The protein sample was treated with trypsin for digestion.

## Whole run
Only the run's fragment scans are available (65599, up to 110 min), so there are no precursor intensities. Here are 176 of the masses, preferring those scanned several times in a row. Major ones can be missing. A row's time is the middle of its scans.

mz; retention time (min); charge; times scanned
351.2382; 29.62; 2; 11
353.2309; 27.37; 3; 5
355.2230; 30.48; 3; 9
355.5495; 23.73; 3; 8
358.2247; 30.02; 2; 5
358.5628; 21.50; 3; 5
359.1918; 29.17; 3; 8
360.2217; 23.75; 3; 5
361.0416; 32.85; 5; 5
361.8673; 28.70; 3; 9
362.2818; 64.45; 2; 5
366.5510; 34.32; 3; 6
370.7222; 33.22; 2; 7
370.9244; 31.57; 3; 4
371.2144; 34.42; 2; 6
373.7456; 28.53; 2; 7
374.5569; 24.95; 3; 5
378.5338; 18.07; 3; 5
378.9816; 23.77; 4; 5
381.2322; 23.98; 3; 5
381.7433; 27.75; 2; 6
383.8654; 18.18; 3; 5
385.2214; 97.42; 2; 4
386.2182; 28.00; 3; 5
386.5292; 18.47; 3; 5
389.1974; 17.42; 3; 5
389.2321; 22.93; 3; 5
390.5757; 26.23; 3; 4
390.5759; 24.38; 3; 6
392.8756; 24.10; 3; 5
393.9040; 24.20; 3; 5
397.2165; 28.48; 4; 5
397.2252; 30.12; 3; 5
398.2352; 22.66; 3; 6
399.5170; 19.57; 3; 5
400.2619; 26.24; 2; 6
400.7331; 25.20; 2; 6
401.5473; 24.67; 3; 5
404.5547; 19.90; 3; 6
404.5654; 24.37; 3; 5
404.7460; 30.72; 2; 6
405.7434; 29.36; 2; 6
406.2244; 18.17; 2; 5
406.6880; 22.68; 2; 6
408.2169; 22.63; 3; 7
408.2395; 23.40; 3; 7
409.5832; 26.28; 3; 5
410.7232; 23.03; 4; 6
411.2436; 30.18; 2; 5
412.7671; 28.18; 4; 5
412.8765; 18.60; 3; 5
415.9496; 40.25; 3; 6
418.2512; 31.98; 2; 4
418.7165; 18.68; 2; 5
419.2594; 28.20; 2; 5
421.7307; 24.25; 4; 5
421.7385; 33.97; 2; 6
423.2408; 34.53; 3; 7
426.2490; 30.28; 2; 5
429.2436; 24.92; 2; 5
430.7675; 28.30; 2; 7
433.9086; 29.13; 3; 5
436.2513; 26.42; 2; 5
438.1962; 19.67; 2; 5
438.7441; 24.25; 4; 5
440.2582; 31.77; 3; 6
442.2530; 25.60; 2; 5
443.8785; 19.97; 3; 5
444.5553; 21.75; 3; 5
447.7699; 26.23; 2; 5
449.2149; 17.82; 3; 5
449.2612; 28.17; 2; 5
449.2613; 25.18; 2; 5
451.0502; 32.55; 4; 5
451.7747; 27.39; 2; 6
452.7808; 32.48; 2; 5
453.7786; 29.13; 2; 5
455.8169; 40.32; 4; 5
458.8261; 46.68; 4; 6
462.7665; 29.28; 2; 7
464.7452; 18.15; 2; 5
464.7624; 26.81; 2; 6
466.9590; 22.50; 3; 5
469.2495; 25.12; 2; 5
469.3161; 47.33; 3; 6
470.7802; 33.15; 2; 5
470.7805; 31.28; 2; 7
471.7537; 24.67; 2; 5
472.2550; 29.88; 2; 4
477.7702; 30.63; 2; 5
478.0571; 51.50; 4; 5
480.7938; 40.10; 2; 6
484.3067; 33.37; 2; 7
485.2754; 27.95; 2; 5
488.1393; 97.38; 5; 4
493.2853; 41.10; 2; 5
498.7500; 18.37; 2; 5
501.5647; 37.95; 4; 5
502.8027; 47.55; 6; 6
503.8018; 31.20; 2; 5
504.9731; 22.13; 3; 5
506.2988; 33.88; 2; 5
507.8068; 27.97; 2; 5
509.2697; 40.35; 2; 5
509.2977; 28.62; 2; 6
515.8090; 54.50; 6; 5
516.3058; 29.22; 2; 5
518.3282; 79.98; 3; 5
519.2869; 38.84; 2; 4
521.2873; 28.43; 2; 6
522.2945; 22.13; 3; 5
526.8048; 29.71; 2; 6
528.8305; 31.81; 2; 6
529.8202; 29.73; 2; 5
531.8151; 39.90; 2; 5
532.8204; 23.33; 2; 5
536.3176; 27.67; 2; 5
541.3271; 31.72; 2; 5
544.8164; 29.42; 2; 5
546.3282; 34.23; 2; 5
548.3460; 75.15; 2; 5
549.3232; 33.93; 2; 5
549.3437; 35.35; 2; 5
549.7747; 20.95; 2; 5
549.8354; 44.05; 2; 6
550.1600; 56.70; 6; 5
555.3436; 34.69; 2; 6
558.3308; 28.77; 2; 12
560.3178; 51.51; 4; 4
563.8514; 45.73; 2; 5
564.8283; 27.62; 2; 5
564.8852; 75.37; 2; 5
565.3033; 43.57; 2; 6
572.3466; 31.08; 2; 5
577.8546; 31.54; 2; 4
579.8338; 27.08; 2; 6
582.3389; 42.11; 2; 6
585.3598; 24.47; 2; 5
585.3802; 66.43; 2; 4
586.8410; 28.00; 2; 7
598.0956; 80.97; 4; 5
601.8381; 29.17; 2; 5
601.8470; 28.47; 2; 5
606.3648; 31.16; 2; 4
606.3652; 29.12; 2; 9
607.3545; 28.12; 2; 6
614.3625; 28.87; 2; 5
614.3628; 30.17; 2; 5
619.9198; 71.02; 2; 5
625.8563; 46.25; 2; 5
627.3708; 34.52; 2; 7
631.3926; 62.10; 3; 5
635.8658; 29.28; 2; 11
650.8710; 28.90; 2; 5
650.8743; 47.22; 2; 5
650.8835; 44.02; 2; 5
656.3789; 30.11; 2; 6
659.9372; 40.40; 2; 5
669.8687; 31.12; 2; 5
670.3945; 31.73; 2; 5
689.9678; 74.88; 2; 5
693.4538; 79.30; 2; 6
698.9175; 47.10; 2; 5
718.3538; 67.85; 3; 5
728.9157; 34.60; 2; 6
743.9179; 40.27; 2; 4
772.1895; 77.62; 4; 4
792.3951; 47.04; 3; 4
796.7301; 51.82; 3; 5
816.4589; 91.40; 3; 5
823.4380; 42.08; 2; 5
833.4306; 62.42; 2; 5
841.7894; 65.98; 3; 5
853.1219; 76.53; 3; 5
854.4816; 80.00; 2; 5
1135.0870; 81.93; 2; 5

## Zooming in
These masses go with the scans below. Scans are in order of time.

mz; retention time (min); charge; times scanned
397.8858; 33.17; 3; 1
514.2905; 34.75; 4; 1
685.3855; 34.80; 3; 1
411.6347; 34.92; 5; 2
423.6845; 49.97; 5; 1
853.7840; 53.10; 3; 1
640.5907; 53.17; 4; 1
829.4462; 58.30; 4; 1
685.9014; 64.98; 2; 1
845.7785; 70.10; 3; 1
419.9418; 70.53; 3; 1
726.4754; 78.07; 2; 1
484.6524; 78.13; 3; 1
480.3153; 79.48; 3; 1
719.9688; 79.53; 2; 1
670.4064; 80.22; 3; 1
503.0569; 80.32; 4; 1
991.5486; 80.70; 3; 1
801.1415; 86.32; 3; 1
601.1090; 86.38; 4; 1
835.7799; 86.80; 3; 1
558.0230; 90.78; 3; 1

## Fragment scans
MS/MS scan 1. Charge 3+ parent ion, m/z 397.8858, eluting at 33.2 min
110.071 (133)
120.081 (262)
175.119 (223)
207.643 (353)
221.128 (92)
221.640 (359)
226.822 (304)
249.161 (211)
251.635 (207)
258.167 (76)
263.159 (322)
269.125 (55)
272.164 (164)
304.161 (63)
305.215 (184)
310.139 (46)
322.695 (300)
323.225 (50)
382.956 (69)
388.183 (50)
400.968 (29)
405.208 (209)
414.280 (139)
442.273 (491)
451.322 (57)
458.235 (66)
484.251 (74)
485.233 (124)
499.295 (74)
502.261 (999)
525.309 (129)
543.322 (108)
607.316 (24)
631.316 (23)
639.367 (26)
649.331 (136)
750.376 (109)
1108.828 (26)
Assigned peaks:
175.119 y1 +R
304.161 y2 +E
405.208 y3 +T
502.261 y4 +P
251.635 y4++
649.331 y5 +F
750.376 y6 +T
442.273 b1 +[TMTpro]-H
221.640 b1++
543.322 b2 +T
272.164 b2++
388.183 y3-NH3
484.251 y4-H2O
485.233 y4-NH3
631.316 y5-H2O
525.309 b2-H2O
263.159 b2-H2O++
414.280 a1
110.071 Imm-H
120.081 Imm-F
305.215 intact tag
Leading candidate: [TMTpro]-HTFPTER (secure)

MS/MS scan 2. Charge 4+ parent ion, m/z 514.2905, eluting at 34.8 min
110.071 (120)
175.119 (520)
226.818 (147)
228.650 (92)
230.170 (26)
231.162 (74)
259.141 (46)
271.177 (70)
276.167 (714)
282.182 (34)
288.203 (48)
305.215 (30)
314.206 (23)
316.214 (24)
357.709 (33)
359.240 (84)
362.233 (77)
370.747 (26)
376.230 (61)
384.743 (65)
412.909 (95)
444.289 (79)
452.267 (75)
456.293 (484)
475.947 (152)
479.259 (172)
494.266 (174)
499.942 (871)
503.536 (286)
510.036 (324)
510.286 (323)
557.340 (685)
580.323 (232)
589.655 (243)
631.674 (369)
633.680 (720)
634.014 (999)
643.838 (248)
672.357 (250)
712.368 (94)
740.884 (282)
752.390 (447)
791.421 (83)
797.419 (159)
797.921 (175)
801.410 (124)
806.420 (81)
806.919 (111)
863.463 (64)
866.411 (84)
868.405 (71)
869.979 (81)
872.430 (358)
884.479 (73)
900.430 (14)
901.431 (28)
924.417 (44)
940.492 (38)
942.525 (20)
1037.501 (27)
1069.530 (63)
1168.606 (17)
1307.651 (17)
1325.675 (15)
Assigned peaks:
175.119 y1 +R
288.203 y2 +I
359.240 y3 +A
456.293 y4 +P
228.650 y4++
557.340 y5 +T
801.410 y7 +ED
479.259 y8++ +R
643.838 y11++ +TVE
712.368 y12++ +H
740.884 y13++ +G
797.419 y14++ +I
231.162 b1++ +[TMTpro]-R
316.214 b3++ +IG
384.743 b4++ +H
499.942 b10+++
589.655 b13+++ +TPA
271.177 y2-NH3
940.492 y8-NH3
1069.530 y9-NH3
1168.606 y10-NH3
376.230 b4-NH3++
791.421 b11-NH3++
510.036 prec-NH3++++
282.182 int. PAI
110.071 Imm-H
305.215 intact tag
510.286 prec-NH3++++ M+1
797.921 y14++ M+1
Leading candidate: [TMTpro]-RIGHTVEREDTPAIR (secure)

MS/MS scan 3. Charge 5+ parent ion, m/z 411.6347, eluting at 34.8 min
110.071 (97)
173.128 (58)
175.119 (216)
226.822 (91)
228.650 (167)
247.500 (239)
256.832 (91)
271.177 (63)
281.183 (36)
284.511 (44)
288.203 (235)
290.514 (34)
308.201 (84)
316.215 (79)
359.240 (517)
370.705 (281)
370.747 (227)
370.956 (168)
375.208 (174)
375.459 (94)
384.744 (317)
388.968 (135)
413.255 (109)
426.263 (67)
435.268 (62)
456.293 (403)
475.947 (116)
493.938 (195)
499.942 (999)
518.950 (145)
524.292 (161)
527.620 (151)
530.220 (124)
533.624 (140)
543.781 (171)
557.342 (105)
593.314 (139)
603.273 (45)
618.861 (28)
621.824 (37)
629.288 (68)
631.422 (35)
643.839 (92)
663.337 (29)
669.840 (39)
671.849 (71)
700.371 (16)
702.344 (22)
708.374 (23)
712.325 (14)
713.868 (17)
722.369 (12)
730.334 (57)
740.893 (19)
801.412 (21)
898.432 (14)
The same neutral mass as scan 2, in a different charge state and at about the same time. The peaks in common include scan 2's y1, y2, y3, y4, y4++, y5, y7 and y11++.
Assigned peaks:
175.119 y1 +R
288.203 y2 +I
359.240 y3 +A
456.293 y4 +P
228.650 y4++
557.342 y5 +T
801.412 y7 +ED
543.781 y9++ +ER
593.314 y10++ +V
643.839 y11++ +T
631.422 b3 +[TMTpro]-RIG
316.215 b3++
384.744 b4++ +H
256.832 b4+++
435.268 b5++ +T
290.514 b5+++
499.942 b10+++
533.624 b11+++ +T
271.177 y2-NH3
426.263 b5-H2O++
618.861 b8-NH3++
530.220 int. ERED
110.071 Imm-H
Leading candidate: [TMTpro]-RIGHTVEREDTPAIR (secure)

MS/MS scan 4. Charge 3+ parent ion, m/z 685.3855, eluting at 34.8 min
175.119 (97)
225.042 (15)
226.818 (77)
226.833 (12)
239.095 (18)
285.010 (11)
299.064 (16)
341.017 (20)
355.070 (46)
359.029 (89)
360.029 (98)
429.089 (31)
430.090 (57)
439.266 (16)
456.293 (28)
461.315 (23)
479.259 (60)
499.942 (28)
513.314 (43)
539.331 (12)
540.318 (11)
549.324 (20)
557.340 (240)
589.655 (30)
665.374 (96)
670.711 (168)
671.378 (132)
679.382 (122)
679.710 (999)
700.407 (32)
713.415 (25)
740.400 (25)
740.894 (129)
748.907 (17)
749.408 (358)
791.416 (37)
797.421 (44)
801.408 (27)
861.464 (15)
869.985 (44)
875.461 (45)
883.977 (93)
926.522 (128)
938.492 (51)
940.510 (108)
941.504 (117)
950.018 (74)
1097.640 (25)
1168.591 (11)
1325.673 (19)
Same neutral mass as scan 2, at another charge and at about the same time. Shared peaks include that scan's y1, y4, y5, y7, y8++ and y14++.
Assigned peaks:
175.119 y1 +R
456.293 y4 +PAI
557.340 y5 +T
801.408 y7 +ED
479.259 y8++ +R
797.421 y14++
461.315 b1 +[TMTpro]-R
1097.640 b7
549.324 b7++
749.408 b10++ +RED
883.977 b13++ +TPA
940.510 b14++ +I
439.266 y4-NH3
539.331 y5-H2O
540.318 y5-NH3
1168.591 y10-NH3
740.400 b10-H2O++
740.894 b10-NH3++
791.416 b11-NH3++
875.461 b13-NH3++
679.382 prec-H2O+++
679.710 prec-NH3+++
Leading candidate: [TMTpro]-RIGHTVEREDTPAIR (secure)

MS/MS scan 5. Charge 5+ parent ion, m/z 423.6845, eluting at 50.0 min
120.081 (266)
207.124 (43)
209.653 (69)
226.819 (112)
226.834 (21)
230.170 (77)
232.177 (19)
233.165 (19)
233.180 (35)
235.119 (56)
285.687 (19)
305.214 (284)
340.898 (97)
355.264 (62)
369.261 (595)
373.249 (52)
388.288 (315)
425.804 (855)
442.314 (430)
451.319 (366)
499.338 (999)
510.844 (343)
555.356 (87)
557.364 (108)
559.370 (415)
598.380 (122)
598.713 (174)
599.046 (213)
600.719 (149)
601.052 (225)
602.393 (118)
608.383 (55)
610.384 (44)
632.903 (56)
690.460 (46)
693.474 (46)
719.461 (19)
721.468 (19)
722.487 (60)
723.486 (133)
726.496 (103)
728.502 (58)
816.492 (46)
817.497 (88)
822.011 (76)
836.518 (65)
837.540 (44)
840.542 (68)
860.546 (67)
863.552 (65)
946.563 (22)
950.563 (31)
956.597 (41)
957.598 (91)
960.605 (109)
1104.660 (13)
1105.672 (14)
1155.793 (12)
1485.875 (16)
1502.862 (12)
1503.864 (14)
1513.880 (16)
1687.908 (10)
Assigned peaks:
451.319 y1 +K[TMTpro]
442.314 y2++ +K[TMTpro]
510.844 y3++ +H
340.898 y3+++
559.370 y4++ +P
373.249 y4+++
632.903 y5++ +F
369.261 b1++ +[TMTpro]-K[TMTpro]
425.804 b2++ +L
499.338 b3++ +F
207.124 int. PH-CO
235.119 int. PH
120.081 Imm-F
305.214 intact tag
Leading candidate: [TMTpro]-K[TMTpro]LFPHK[TMTpro]K[TMTpro] (probable)

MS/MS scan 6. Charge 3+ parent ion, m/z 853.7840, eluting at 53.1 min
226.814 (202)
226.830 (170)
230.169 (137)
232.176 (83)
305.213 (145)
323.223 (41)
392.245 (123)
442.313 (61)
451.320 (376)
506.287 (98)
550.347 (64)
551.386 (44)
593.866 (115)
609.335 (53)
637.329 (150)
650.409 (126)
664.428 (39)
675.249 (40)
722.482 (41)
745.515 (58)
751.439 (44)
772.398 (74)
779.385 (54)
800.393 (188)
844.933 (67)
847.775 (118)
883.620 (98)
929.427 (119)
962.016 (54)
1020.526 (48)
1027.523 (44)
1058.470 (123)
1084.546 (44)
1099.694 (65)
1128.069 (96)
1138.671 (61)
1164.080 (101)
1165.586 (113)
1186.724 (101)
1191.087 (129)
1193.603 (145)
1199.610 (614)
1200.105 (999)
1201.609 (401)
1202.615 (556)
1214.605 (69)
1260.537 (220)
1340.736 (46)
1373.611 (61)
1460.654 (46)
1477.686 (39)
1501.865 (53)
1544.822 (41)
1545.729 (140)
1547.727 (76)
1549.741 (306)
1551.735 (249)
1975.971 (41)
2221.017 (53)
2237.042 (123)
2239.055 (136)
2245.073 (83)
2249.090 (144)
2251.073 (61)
Assigned peaks:
451.320 y1 +K[TMTpro]
883.620 y2 +K[TMTpro]
442.313 y2++
1099.694 y4 +SE
550.347 y4++
1186.724 y5 +S
593.866 y5++
650.409 y6++ +L
1501.865 y8 +SD
751.439 y8++
962.016 y11++ +YEE
1027.523 y12++ +M
1084.546 y13++ +N
392.245 b1 +[TMTpro]-S
506.287 b2 +N
637.329 b3 +M
800.393 b4 +Y
929.427 b5 +E
1058.470 b6 +E
1260.537 b8 +SD
1373.611 b9 +L
1460.654 b10 +S
609.335 a3
772.398 a4
847.775 prec-H2O+++
305.213 intact tag
Leading candidate: [TMTpro]-SNMYEESDLSSEK[TMTpro]K[TMTpro] (secure)

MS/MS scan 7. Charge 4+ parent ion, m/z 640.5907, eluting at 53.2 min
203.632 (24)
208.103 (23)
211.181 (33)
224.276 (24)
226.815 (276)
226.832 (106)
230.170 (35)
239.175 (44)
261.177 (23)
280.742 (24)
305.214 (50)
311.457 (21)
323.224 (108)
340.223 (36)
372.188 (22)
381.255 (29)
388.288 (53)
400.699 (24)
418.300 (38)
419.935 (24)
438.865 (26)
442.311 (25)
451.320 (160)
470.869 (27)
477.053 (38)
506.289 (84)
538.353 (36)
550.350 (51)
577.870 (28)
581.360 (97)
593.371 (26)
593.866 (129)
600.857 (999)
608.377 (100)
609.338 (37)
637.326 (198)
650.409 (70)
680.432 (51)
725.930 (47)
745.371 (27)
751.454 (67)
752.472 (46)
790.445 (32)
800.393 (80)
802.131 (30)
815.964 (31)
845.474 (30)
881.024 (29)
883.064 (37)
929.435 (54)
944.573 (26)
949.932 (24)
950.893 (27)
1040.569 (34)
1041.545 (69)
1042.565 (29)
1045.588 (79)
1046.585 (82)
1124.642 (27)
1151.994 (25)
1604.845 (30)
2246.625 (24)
The same neutral mass as scan 6, in a different charge state and at about the same time. The peaks in common include that scan's b3, b4, b5, y1, y2++, y4++, y5++ and y6++.
Assigned peaks:
451.320 y1 +K[TMTpro]
442.311 y2++ +K[TMTpro]
550.350 y4++ +SE
593.866 y5++ +S
650.409 y6++ +L
815.964 y9++ +ESD
506.289 b2 +[TMTpro]-SN
637.326 b3 +M
800.393 b4 +Y
929.435 b5 +E
609.338 a3
305.214 intact tag
Leading candidate: [TMTpro]-SNMYEESDLSSEK[TMTpro]K[TMTpro] (secure)

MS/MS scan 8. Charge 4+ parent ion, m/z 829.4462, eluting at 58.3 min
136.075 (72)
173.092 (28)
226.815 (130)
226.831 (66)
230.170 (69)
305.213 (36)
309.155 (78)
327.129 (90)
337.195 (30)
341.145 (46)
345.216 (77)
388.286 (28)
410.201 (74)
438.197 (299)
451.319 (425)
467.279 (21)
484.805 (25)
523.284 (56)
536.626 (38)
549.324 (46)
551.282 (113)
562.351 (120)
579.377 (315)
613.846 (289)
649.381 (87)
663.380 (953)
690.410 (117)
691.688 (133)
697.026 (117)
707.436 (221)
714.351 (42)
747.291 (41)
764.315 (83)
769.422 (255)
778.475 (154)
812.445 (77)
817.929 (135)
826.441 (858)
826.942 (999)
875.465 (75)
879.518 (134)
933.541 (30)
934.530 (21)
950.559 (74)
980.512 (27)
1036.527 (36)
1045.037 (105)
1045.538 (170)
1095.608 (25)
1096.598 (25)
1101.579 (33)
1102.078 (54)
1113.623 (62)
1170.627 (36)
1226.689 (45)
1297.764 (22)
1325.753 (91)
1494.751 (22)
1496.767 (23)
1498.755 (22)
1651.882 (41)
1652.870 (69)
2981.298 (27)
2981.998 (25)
Assigned peaks:
451.319 y1 +K[TMTpro]
579.377 y2 +Q
707.436 y3 +Q
778.475 y4 +A
879.518 y5 +T
950.559 y6 +A
1113.623 y7 +Y
484.805 b4++
549.324 b5++ +E
1226.689 b6 +E
613.846 b6++
1325.753 b7 +V
663.380 b7++
769.422 b9++ +PD
1651.882 b10 +N
826.441 b10++
980.512 b13++ +PPN
1045.037 b14++ +E
1101.579 b15++ +I
562.351 y2-NH3
690.410 y3-NH3
1095.608 y7-H2O
1096.598 y7-NH3
817.929 b10-NH3++
1036.527 b14-NH3++
1297.764 a7
173.092 int. AT
309.155 int. NPP
327.129 int. PDN
341.145 int. PNE
438.197 int. PPNE
551.282 int. PPNEI
649.381 int. SK[TMTpro]E
136.075 Imm-Y
305.213 intact tag
826.942 b10++ M+1
1045.538 b14++ M+1
1102.078 b15++ M+1
Leading candidate: [TMTpro]-SGSK[TMTpro]EEVPDNPPNEIYATAQQK[TMTpro] (secure)

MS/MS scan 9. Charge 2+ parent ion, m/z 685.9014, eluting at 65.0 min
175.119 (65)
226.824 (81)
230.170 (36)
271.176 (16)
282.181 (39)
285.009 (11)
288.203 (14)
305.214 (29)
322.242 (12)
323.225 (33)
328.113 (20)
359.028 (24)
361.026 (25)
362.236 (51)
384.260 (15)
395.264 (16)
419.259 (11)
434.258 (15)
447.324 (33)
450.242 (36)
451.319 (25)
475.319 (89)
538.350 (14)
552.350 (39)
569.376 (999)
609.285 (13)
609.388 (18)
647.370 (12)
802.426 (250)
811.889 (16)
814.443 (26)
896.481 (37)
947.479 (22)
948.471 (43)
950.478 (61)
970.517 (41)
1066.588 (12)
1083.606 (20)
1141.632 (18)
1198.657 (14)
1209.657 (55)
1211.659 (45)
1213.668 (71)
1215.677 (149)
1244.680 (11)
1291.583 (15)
Assigned peaks:
175.119 y1 +R
288.203 y2 +I
569.376 y5 +PAL
896.481 y8 +PDD
362.236 b1 +[TMTpro]-G
475.319 b2 +L
802.426 b5 +PDD
970.517 b7 +PA
1083.606 b8 +L
271.176 y2-NH3
384.260 y3-NH3
552.350 y5-NH3
447.324 a2
282.181 int. PAL
328.113 int. PDD
395.264 int. PALI
609.285 int. PDDPAL
305.214 intact tag
Leading candidate: [TMTpro]-GLPDDPALIR (secure)

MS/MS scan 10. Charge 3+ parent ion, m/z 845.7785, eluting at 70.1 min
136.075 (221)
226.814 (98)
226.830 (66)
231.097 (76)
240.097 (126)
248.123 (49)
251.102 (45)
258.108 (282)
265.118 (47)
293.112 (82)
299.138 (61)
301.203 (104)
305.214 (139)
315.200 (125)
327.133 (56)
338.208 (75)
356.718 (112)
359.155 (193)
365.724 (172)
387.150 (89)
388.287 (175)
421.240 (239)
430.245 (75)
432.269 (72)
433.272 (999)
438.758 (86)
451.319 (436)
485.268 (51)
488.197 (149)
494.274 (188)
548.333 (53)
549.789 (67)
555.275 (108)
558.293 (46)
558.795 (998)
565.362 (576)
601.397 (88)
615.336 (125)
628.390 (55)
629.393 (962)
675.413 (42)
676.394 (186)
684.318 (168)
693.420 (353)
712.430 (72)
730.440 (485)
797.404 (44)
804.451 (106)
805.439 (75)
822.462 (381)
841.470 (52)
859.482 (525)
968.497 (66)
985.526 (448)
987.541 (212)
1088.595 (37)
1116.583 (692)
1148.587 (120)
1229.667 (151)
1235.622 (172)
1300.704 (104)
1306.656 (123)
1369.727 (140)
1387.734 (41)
Assigned peaks:
451.319 y1 +K[TMTpro]
565.362 y2 +N
693.420 y3 +Q
822.462 y4 +E
985.526 y5 +Y
1148.587 y6 +Y
1235.622 y7 +S
1306.656 y8 +A
433.272 b1 +[TMTpro]-Q
629.393 b3 +PV
730.440 b4 +T
859.482 b5 +E
987.541 b6 +Q
1116.583 b7 +E
1229.667 b8 +I
1300.704 b9 +A
1387.734 b10 +S
548.333 y2-NH3
675.413 y3-H2O
676.394 y3-NH3
804.451 y4-H2O
805.439 y4-NH3
968.497 y5-NH3
712.430 b4-H2O
841.470 b5-H2O
1369.727 b10-H2O
601.397 a3
1088.595 a7
231.097 int. TE
240.097 int. EQ-H2O
251.102 int. SY
258.108 int. EQ
265.118 int. YE-CO
293.112 int. YE
299.138 int. YY-CO
327.133 int. YY
359.155 int. TEQ
387.150 int. EQE
488.197 int. TEQE
555.275 int. PVTEQ
684.318 int. PVTEQE
136.075 Imm-Y
305.214 intact tag
Leading candidate: [TMTpro]-QPVTEQEIASYYEQNK[TMTpro] (secure)

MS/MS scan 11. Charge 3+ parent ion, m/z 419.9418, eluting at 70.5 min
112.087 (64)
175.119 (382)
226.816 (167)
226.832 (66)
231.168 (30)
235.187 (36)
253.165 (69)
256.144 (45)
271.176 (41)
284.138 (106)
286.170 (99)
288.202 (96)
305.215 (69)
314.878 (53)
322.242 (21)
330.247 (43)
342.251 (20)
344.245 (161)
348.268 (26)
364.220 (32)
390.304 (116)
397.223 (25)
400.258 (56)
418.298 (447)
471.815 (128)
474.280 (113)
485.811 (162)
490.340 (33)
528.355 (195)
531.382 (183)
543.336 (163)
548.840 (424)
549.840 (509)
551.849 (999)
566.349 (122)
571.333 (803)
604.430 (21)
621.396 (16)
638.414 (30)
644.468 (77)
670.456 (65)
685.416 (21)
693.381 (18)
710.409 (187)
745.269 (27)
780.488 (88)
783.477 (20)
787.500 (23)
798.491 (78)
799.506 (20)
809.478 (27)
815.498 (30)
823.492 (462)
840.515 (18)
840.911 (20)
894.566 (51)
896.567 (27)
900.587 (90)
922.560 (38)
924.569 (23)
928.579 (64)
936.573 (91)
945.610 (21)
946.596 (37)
Assigned peaks:
175.119 y1 +R
288.202 y2 +L
474.280 y3 +W
571.333 y4 +P
286.170 y4++
364.220 y5++ +R
840.515 y6 +L
418.298 b1 +[TMTpro]-I
531.382 b2 +L
344.245 b3++ +R
485.811 b5++ +PW
271.176 y2-NH3
710.409 y5-NH3
823.492 y6-NH3
670.456 b3-NH3
390.304 a1
256.144 int. PW-CO
284.138 int. PW
397.223 int. PWL
112.087 Imm-R-NH3
305.215 intact tag
Leading candidate: [TMTpro]-ILRPWLR (probable)

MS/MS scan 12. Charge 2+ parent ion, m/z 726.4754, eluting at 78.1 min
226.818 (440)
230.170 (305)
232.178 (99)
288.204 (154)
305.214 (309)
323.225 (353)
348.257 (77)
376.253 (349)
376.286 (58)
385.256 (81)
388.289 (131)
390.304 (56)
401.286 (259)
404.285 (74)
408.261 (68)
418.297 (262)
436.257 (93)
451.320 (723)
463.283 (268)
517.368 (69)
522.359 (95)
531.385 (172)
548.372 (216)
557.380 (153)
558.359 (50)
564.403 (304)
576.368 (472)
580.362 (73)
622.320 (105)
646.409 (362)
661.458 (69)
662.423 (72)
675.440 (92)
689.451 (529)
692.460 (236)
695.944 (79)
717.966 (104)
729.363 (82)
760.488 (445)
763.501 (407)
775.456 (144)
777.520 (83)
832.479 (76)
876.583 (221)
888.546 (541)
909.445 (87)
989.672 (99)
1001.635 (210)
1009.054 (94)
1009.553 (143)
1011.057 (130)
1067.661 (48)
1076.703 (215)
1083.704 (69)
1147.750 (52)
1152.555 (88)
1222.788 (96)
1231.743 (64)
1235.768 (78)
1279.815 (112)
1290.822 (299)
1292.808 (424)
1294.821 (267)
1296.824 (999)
Assigned peaks:
451.320 y1 +K[TMTpro]
564.403 y2 +L
692.460 y3 +Q
763.501 y4 +A
876.583 y5 +L
989.672 y6 +L
1076.703 y7 +S
376.253 b1 +[TMTpro]-A
463.283 b2 +S
576.368 b3 +L
689.451 b4 +L
760.488 b5 +A
888.546 b6 +Q
1001.635 b7 +L
675.440 y3-NH3
558.359 b3-H2O
348.257 a1
548.372 a3
661.458 a4
717.966 prec-NH3++
305.214 intact tag
Leading candidate: [TMTpro]-ASLLAQLK[TMTpro] (secure)

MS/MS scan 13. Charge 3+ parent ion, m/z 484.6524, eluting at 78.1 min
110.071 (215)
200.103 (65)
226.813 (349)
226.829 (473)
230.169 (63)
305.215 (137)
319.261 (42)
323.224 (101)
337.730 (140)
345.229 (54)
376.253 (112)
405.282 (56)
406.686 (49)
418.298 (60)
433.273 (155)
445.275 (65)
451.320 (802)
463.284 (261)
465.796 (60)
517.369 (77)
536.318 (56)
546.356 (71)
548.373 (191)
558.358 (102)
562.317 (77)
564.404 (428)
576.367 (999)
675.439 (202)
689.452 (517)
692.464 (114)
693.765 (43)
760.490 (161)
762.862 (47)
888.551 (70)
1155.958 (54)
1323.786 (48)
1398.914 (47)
The same neutral mass as scan 12, at another charge and at about the same time. The peaks in common include scan 12's b2, b3, b4, b5, b6, y1, y2 and y3.
Assigned peaks:
451.320 y1 +K[TMTpro]
564.404 y2 +L
692.464 y3 +Q
376.253 b1 +[TMTpro]-A
463.284 b2 +S
576.367 b3 +L
689.452 b4 +L
760.490 b5 +A
888.551 b6 +Q
675.439 y3-NH3
445.275 b2-H2O
558.358 b3-H2O
548.373 a3
200.103 int. AQ
305.215 intact tag
Leading candidate: [TMTpro]-ASLLAQLK[TMTpro] (secure)

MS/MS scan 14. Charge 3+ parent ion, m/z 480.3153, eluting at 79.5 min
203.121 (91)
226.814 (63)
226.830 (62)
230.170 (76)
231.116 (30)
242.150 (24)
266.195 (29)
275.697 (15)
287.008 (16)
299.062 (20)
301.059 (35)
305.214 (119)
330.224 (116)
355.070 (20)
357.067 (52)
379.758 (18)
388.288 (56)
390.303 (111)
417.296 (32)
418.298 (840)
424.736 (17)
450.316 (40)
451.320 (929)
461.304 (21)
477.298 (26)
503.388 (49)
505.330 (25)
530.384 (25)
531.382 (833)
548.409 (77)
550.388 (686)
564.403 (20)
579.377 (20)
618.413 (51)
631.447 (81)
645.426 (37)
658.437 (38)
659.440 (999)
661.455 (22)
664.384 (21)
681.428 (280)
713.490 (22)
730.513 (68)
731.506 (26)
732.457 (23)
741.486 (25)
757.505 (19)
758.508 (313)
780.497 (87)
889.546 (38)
Assigned peaks:
451.320 y1 +K[TMTpro]
550.388 y2 +V
275.697 y2++
681.428 y3 +M
780.497 y4 +V
418.298 b1 +[TMTpro]-L
531.382 b2 +I
659.440 b3 +Q
758.508 b4 +V
889.546 b5 +M
741.486 b4-NH3
390.303 a1
503.388 a2
631.447 a3
730.513 a4
203.121 int. VM-CO
231.116 int. VM
242.150 int. IQ
305.214 intact tag
Leading candidate: [TMTpro]-LIQVMVK[TMTpro] (secure)

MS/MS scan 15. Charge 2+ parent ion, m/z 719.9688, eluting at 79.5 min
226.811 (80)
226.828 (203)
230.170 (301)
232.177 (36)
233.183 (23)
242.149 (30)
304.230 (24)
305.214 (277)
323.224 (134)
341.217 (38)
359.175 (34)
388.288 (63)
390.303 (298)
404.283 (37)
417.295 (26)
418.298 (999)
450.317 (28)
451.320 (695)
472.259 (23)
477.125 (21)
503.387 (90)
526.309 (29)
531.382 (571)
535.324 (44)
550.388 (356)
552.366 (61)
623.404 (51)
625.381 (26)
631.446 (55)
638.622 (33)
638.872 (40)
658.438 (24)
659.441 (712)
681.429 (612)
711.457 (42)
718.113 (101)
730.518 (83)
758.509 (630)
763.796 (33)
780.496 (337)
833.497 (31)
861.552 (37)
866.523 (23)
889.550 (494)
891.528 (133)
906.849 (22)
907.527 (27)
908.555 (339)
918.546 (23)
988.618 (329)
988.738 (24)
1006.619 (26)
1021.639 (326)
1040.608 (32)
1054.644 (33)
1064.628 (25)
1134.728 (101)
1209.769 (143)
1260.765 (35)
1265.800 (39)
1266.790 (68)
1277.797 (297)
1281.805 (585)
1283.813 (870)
The same neutral mass as scan 14, in a different charge state and at about the same time. The peaks in common include that scan's b2, b3, b4, b5, y1, y2, y3 and y4.
Assigned peaks:
451.320 y1 +K[TMTpro]
550.388 y2 +V
681.429 y3 +M
780.496 y4 +V
908.555 y5 +Q
1021.639 y6 +I
418.298 b1 +[TMTpro]-L
531.382 b2 +I
659.441 b3 +Q
758.509 b4 +V
889.550 b5 +M
988.618 b6 +V
891.528 y5-NH3
390.303 a1
503.387 a2
631.446 a3
730.518 a4
861.552 a5
711.457 prec-NH3++
242.149 int. IQ
341.217 int. IQV
359.175 int. QVM
472.259 int. IQVM
305.214 intact tag
Leading candidate: [TMTpro]-LIQVMVK[TMTpro] (secure)

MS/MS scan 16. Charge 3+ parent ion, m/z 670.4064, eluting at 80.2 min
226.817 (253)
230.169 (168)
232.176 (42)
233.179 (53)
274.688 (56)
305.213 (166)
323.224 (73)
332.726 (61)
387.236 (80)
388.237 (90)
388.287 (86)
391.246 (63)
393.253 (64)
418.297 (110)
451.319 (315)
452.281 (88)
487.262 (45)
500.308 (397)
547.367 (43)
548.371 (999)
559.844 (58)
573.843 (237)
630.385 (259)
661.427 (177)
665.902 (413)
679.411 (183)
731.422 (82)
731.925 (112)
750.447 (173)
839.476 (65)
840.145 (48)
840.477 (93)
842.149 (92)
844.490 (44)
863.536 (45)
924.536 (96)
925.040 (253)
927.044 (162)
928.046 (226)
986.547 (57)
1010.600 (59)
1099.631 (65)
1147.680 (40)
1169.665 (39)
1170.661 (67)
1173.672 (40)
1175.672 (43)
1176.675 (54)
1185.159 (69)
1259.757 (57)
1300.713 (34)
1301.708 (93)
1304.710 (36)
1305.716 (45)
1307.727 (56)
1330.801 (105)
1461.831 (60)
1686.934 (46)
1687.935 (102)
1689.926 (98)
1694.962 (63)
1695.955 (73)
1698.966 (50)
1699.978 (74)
Assigned peaks:
451.319 y1 +K[TMTpro]
548.371 y2 +P
274.688 y2++
679.411 y3 +M
750.447 y4 +A
863.536 y5 +I
1010.600 y6 +F
452.281 b1 +[TMTpro]-F
500.308 b3++ +K[TMTpro]D
573.843 b4++ +F
1259.757 b5 +I
630.385 b5++
1330.801 b6 +A
665.902 b6++
1461.831 b7 +M
731.422 b7++
305.213 intact tag
731.925 b7++ M+1
Leading candidate: [TMTpro]-FK[TMTpro]DFIAMPK[TMTpro] (secure)

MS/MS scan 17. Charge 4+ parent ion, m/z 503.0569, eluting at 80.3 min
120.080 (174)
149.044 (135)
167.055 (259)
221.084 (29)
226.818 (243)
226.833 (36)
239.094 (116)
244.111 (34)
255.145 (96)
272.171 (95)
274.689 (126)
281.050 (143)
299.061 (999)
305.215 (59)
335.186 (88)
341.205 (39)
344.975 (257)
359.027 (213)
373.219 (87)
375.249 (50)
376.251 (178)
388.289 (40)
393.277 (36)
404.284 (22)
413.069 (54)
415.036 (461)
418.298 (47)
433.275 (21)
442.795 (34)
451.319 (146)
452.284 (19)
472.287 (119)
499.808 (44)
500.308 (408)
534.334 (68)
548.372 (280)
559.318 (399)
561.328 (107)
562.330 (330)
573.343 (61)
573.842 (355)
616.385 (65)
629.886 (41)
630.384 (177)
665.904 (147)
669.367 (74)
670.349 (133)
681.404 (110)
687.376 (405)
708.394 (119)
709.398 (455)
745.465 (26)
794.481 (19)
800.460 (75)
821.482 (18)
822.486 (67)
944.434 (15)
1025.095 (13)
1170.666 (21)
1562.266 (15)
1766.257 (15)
The same neutral mass as scan 16, in a different charge state and at about the same time. Recurring here: that scan's b1, b3++, b4++, b5++, b6++, y1, y2 and y2++.
Assigned peaks:
451.319 y1 +K[TMTpro]
548.372 y2 +P
274.689 y2++
452.284 b1 +[TMTpro]-F
442.795 b2++ +K[TMTpro]
500.308 b3++ +D
573.842 b4++ +F
630.384 b5++ +I
665.904 b6++ +A
120.080 Imm-F
305.215 intact tag
Leading candidate: [TMTpro]-FK[TMTpro]DFIAMPK[TMTpro] (secure)
Further peaks fit a co-eluting peptide: [TMTpro]-AWFIQSVTPR [z=3] - y2 272.171, y3 373.219, y4 472.287, y5 559.318, b2 562.330, y6 687.376, b3 709.398, y7 800.460, b4 822.486

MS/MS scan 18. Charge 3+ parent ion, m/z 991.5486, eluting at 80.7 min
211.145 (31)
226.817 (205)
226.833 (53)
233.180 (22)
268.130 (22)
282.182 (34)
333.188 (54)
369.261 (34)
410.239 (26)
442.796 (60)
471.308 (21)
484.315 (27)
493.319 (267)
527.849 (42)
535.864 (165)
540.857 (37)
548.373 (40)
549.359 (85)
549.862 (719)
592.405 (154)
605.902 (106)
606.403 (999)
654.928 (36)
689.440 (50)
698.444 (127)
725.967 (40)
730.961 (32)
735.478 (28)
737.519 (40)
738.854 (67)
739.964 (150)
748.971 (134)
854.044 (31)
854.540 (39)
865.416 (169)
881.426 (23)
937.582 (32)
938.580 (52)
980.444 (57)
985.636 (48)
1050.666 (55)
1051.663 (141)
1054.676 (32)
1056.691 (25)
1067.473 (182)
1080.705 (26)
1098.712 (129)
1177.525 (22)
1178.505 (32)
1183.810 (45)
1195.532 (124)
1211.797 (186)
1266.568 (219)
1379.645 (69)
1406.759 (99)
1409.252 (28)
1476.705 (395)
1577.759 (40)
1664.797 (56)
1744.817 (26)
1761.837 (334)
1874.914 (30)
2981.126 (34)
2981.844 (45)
Assigned peaks:
333.188 y3 +SAR
865.416 y7
980.444 y8 +D
1067.473 y9 +S
1195.532 y10 +Q
1266.568 y11 +A
1379.645 y12 +L
1476.705 y13 +P
738.854 y13++
1577.759 y14 +T
1664.797 y15 +S
1761.837 y16 +P
881.426 y16++
1874.914 y17 +L
737.519 b1 +[TMTpro]-K[TMTpro]
369.261 b1++
442.796 b2++ +F
985.636 b3 +T
493.319 b3++
1098.712 b4 +L
549.862 b4++
1211.797 b5 +L
606.403 b5++
654.928 b6++ +P
698.444 b7++ +S
748.971 b8++ +T
854.044 b10++ +PL
1177.525 y10-H2O
1178.505 y10-NH3
1744.817 y16-NH3
484.315 b3-H2O++
1080.705 b4-H2O
540.857 b4-H2O++
689.440 b7-H2O++
739.964 b8-H2O++
1183.810 a5
211.145 int. LP
282.182 int. PLA
410.239 int. PLAQ
854.540 b10++ M+1
Leading candidate: [TMTpro]-K[TMTpro]FTLLPSTPLAQSDFQQESAR (secure)

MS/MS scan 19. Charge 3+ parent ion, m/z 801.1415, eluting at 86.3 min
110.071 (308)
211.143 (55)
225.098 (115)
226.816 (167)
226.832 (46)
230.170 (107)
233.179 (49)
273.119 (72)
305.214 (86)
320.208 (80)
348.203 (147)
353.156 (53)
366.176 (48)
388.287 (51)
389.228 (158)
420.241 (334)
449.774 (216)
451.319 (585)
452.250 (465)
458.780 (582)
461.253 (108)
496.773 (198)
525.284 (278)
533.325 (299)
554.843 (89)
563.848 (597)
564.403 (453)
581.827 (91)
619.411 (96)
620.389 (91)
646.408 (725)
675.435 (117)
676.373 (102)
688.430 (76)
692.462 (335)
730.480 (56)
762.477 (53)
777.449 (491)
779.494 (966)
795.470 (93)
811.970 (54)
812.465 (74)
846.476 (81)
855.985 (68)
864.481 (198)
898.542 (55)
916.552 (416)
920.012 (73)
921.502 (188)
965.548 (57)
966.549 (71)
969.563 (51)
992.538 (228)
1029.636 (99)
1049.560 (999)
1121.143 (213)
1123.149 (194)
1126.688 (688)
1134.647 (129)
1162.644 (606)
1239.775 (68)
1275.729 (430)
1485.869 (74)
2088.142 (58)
Assigned peaks:
451.319 y1 +K[TMTpro]
564.403 y2 +L
692.462 y3 +Q
779.494 y4 +S
916.552 y5 +H
458.780 y5++
1029.636 y6 +L
1126.688 y7 +P
563.848 y7++
1239.775 y8 +L
620.389 y8++
420.241 b1 +[TMTpro]-D
533.325 b2 +L
646.408 b3 +L
777.449 b4 +M
864.481 b5 +S
921.502 b6 +G
992.538 b7 +A
1049.560 b8 +G
1162.644 b9 +L
1275.729 b10 +L
1485.869 b12 +PL
811.970 b13++ +H
675.435 y3-NH3
898.542 y5-H2O
449.774 y5-H2O++
554.843 y7-H2O++
846.476 b5-H2O
1134.647 a9
795.470 prec-NH3+++
211.143 int. LP
225.098 int. HS
273.119 int. SGAG
348.203 int. PLH
353.156 int. HSQ
676.373 int. PLHSQL
110.071 Imm-H
305.214 intact tag
812.465 b13++ M+1
Leading candidate: [TMTpro]-DLLMSGAGLLPLHSQLK[TMTpro] (secure)

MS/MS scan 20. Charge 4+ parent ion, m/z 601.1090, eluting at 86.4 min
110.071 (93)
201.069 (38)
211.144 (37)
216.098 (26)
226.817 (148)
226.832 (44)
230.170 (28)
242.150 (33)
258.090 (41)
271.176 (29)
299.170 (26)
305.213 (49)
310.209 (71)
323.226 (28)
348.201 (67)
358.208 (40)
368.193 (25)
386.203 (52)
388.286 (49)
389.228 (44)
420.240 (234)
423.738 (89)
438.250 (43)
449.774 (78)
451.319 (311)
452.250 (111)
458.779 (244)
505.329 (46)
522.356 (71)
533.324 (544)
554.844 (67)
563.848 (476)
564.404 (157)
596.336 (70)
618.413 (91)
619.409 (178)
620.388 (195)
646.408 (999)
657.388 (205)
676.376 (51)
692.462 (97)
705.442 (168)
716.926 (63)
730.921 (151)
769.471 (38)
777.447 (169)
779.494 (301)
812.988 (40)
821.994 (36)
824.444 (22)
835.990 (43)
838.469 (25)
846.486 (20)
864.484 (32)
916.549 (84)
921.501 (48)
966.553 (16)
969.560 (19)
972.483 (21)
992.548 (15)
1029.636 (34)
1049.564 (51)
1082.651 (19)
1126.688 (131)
The same neutral mass as scan 19, at another charge and at about the same time. The peaks in common include scan 19's y3, y4, y5, y5++, y6, y7, y7++ and y8++.
Assigned peaks:
451.319 y1 +K[TMTpro]
564.404 y2 +L
692.462 y3 +Q
779.494 y4 +S
916.549 y5 +H
458.779 y5++
1029.636 y6 +L
1126.688 y7 +P
563.848 y7++
620.388 y8++ +L
705.442 y10++ +GL
769.471 y12++ +GA
812.988 y13++ +S
420.240 b1 +[TMTpro]-D
533.324 b2 +L
646.408 b3 +L
777.447 b4 +M
864.484 b5 +S
921.501 b6 +G
1049.564 b8 +AG
449.774 y5-H2O++
554.844 y7-H2O++
505.329 a2
618.413 a3
211.144 int. LP
216.098 int. SQ
242.150 int. QL
299.170 int. GAGL
348.201 int. PLH
676.376 int. PLHSQL
110.071 Imm-H
305.213 intact tag
Leading candidate: [TMTpro]-DLLMSGAGLLPLHSQLK[TMTpro] (secure)

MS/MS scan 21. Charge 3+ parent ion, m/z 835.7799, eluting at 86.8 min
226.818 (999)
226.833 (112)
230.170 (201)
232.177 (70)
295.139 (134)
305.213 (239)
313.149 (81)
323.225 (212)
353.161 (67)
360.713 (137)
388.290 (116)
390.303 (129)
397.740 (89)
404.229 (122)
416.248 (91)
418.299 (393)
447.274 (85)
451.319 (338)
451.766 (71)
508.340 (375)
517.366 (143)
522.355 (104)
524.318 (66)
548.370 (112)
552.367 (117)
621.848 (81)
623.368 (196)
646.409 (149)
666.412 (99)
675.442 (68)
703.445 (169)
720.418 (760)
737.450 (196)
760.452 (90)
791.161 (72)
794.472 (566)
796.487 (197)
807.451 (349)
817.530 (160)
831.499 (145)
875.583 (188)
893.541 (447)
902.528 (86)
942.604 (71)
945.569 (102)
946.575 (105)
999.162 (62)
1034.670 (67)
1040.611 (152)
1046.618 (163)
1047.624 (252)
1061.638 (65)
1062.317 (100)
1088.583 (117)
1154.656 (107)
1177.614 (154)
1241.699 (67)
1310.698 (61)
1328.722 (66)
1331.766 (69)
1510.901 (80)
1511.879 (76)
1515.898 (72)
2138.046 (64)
Assigned peaks:
451.319 y1 +K[TMTpro]
508.340 y2 +G
623.368 y3 +D
720.418 y4 +P
360.713 y4++
807.451 y5 +S
404.229 y5++
1177.614 y8 +PSW
418.299 b1 +[TMTpro]-I
666.412 b3 +TF
737.450 b4 +A
794.472 b5 +G
893.541 b6 +V
1040.611 b7 +F
1154.656 b8 +N
1328.722 b10 +SS
1310.698 b10-H2O
390.303 a1
305.213 intact tag
Leading candidate: [TMTpro]-ITFAGVFNSSPSWSPDGK[TMTpro] (secure)

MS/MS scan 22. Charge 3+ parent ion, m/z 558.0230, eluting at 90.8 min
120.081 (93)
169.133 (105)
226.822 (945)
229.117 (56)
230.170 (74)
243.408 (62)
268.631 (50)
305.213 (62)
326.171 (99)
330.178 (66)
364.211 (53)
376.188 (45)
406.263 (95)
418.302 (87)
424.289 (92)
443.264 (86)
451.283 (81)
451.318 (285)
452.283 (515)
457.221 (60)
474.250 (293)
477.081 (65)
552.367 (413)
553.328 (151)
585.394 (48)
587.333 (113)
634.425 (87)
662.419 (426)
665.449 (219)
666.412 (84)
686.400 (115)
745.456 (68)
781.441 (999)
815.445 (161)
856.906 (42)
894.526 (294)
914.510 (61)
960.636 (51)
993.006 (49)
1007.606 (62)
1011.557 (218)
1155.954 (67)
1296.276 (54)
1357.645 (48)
Assigned peaks:
451.318 y1 +K[TMTpro]
552.367 y2 +T
665.449 y3 +I
406.263 b1 +[TMTpro]-T
553.328 b2 +F
666.412 b3 +I
781.441 b4 +D
894.526 b5 +L
1007.606 b6 +I
376.188 int. FID
120.081 Imm-F
305.213 intact tag
Leading candidate: [TMTpro]-TFIDLIITK[TMTpro] (secure)
Further peaks fit a co-eluting peptide: [TMTpro]-FPLPVEVIPMAR [z=3] - y4 474.250, y5 587.333, b3 662.419, y6 686.400, y7 815.445, y8 914.510, y9 1011.557

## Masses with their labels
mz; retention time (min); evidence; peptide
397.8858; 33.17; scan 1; [TMTpro]-HTFPTER
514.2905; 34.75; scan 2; [TMTpro]-RIGHTVEREDTPAIR
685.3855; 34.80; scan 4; [TMTpro]-RIGHTVEREDTPAIR
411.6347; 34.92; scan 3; [TMTpro]-RIGHTVEREDTPAIR
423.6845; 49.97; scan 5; [TMTpro]-K[TMTpro]LFPHK[TMTpro]K[TMTpro]
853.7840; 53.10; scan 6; [TMTpro]-SNMYEESDLSSEK[TMTpro]K[TMTpro]
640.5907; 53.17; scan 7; [TMTpro]-SNMYEESDLSSEK[TMTpro]K[TMTpro]
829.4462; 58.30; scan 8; [TMTpro]-SGSK[TMTpro]EEVPDNPPNEIYATAQQK[TMTpro]
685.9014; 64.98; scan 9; [TMTpro]-GLPDDPALIR
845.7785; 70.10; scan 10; [TMTpro]-QPVTEQEIASYYEQNK[TMTpro]
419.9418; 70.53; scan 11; [TMTpro]-ILRPWLR
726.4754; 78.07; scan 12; [TMTpro]-ASLLAQLK[TMTpro]
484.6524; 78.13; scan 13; [TMTpro]-ASLLAQLK[TMTpro]
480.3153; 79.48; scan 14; [TMTpro]-LIQVMVK[TMTpro]
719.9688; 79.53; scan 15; [TMTpro]-LIQVMVK[TMTpro]
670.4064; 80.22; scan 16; [TMTpro]-FK[TMTpro]DFIAMPK[TMTpro]
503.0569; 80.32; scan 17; [TMTpro]-FK[TMTpro]DFIAMPK[TMTpro]
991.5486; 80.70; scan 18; [TMTpro]-K[TMTpro]FTLLPSTPLAQSDFQQESAR
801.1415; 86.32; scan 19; [TMTpro]-DLLMSGAGLLPLHSQLK[TMTpro]
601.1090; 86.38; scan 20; [TMTpro]-DLLMSGAGLLPLHSQLK[TMTpro]
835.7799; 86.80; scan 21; [TMTpro]-ITFAGVFNSSPSWSPDGK[TMTpro]
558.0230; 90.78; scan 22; [TMTpro]-TFIDLIITK[TMTpro]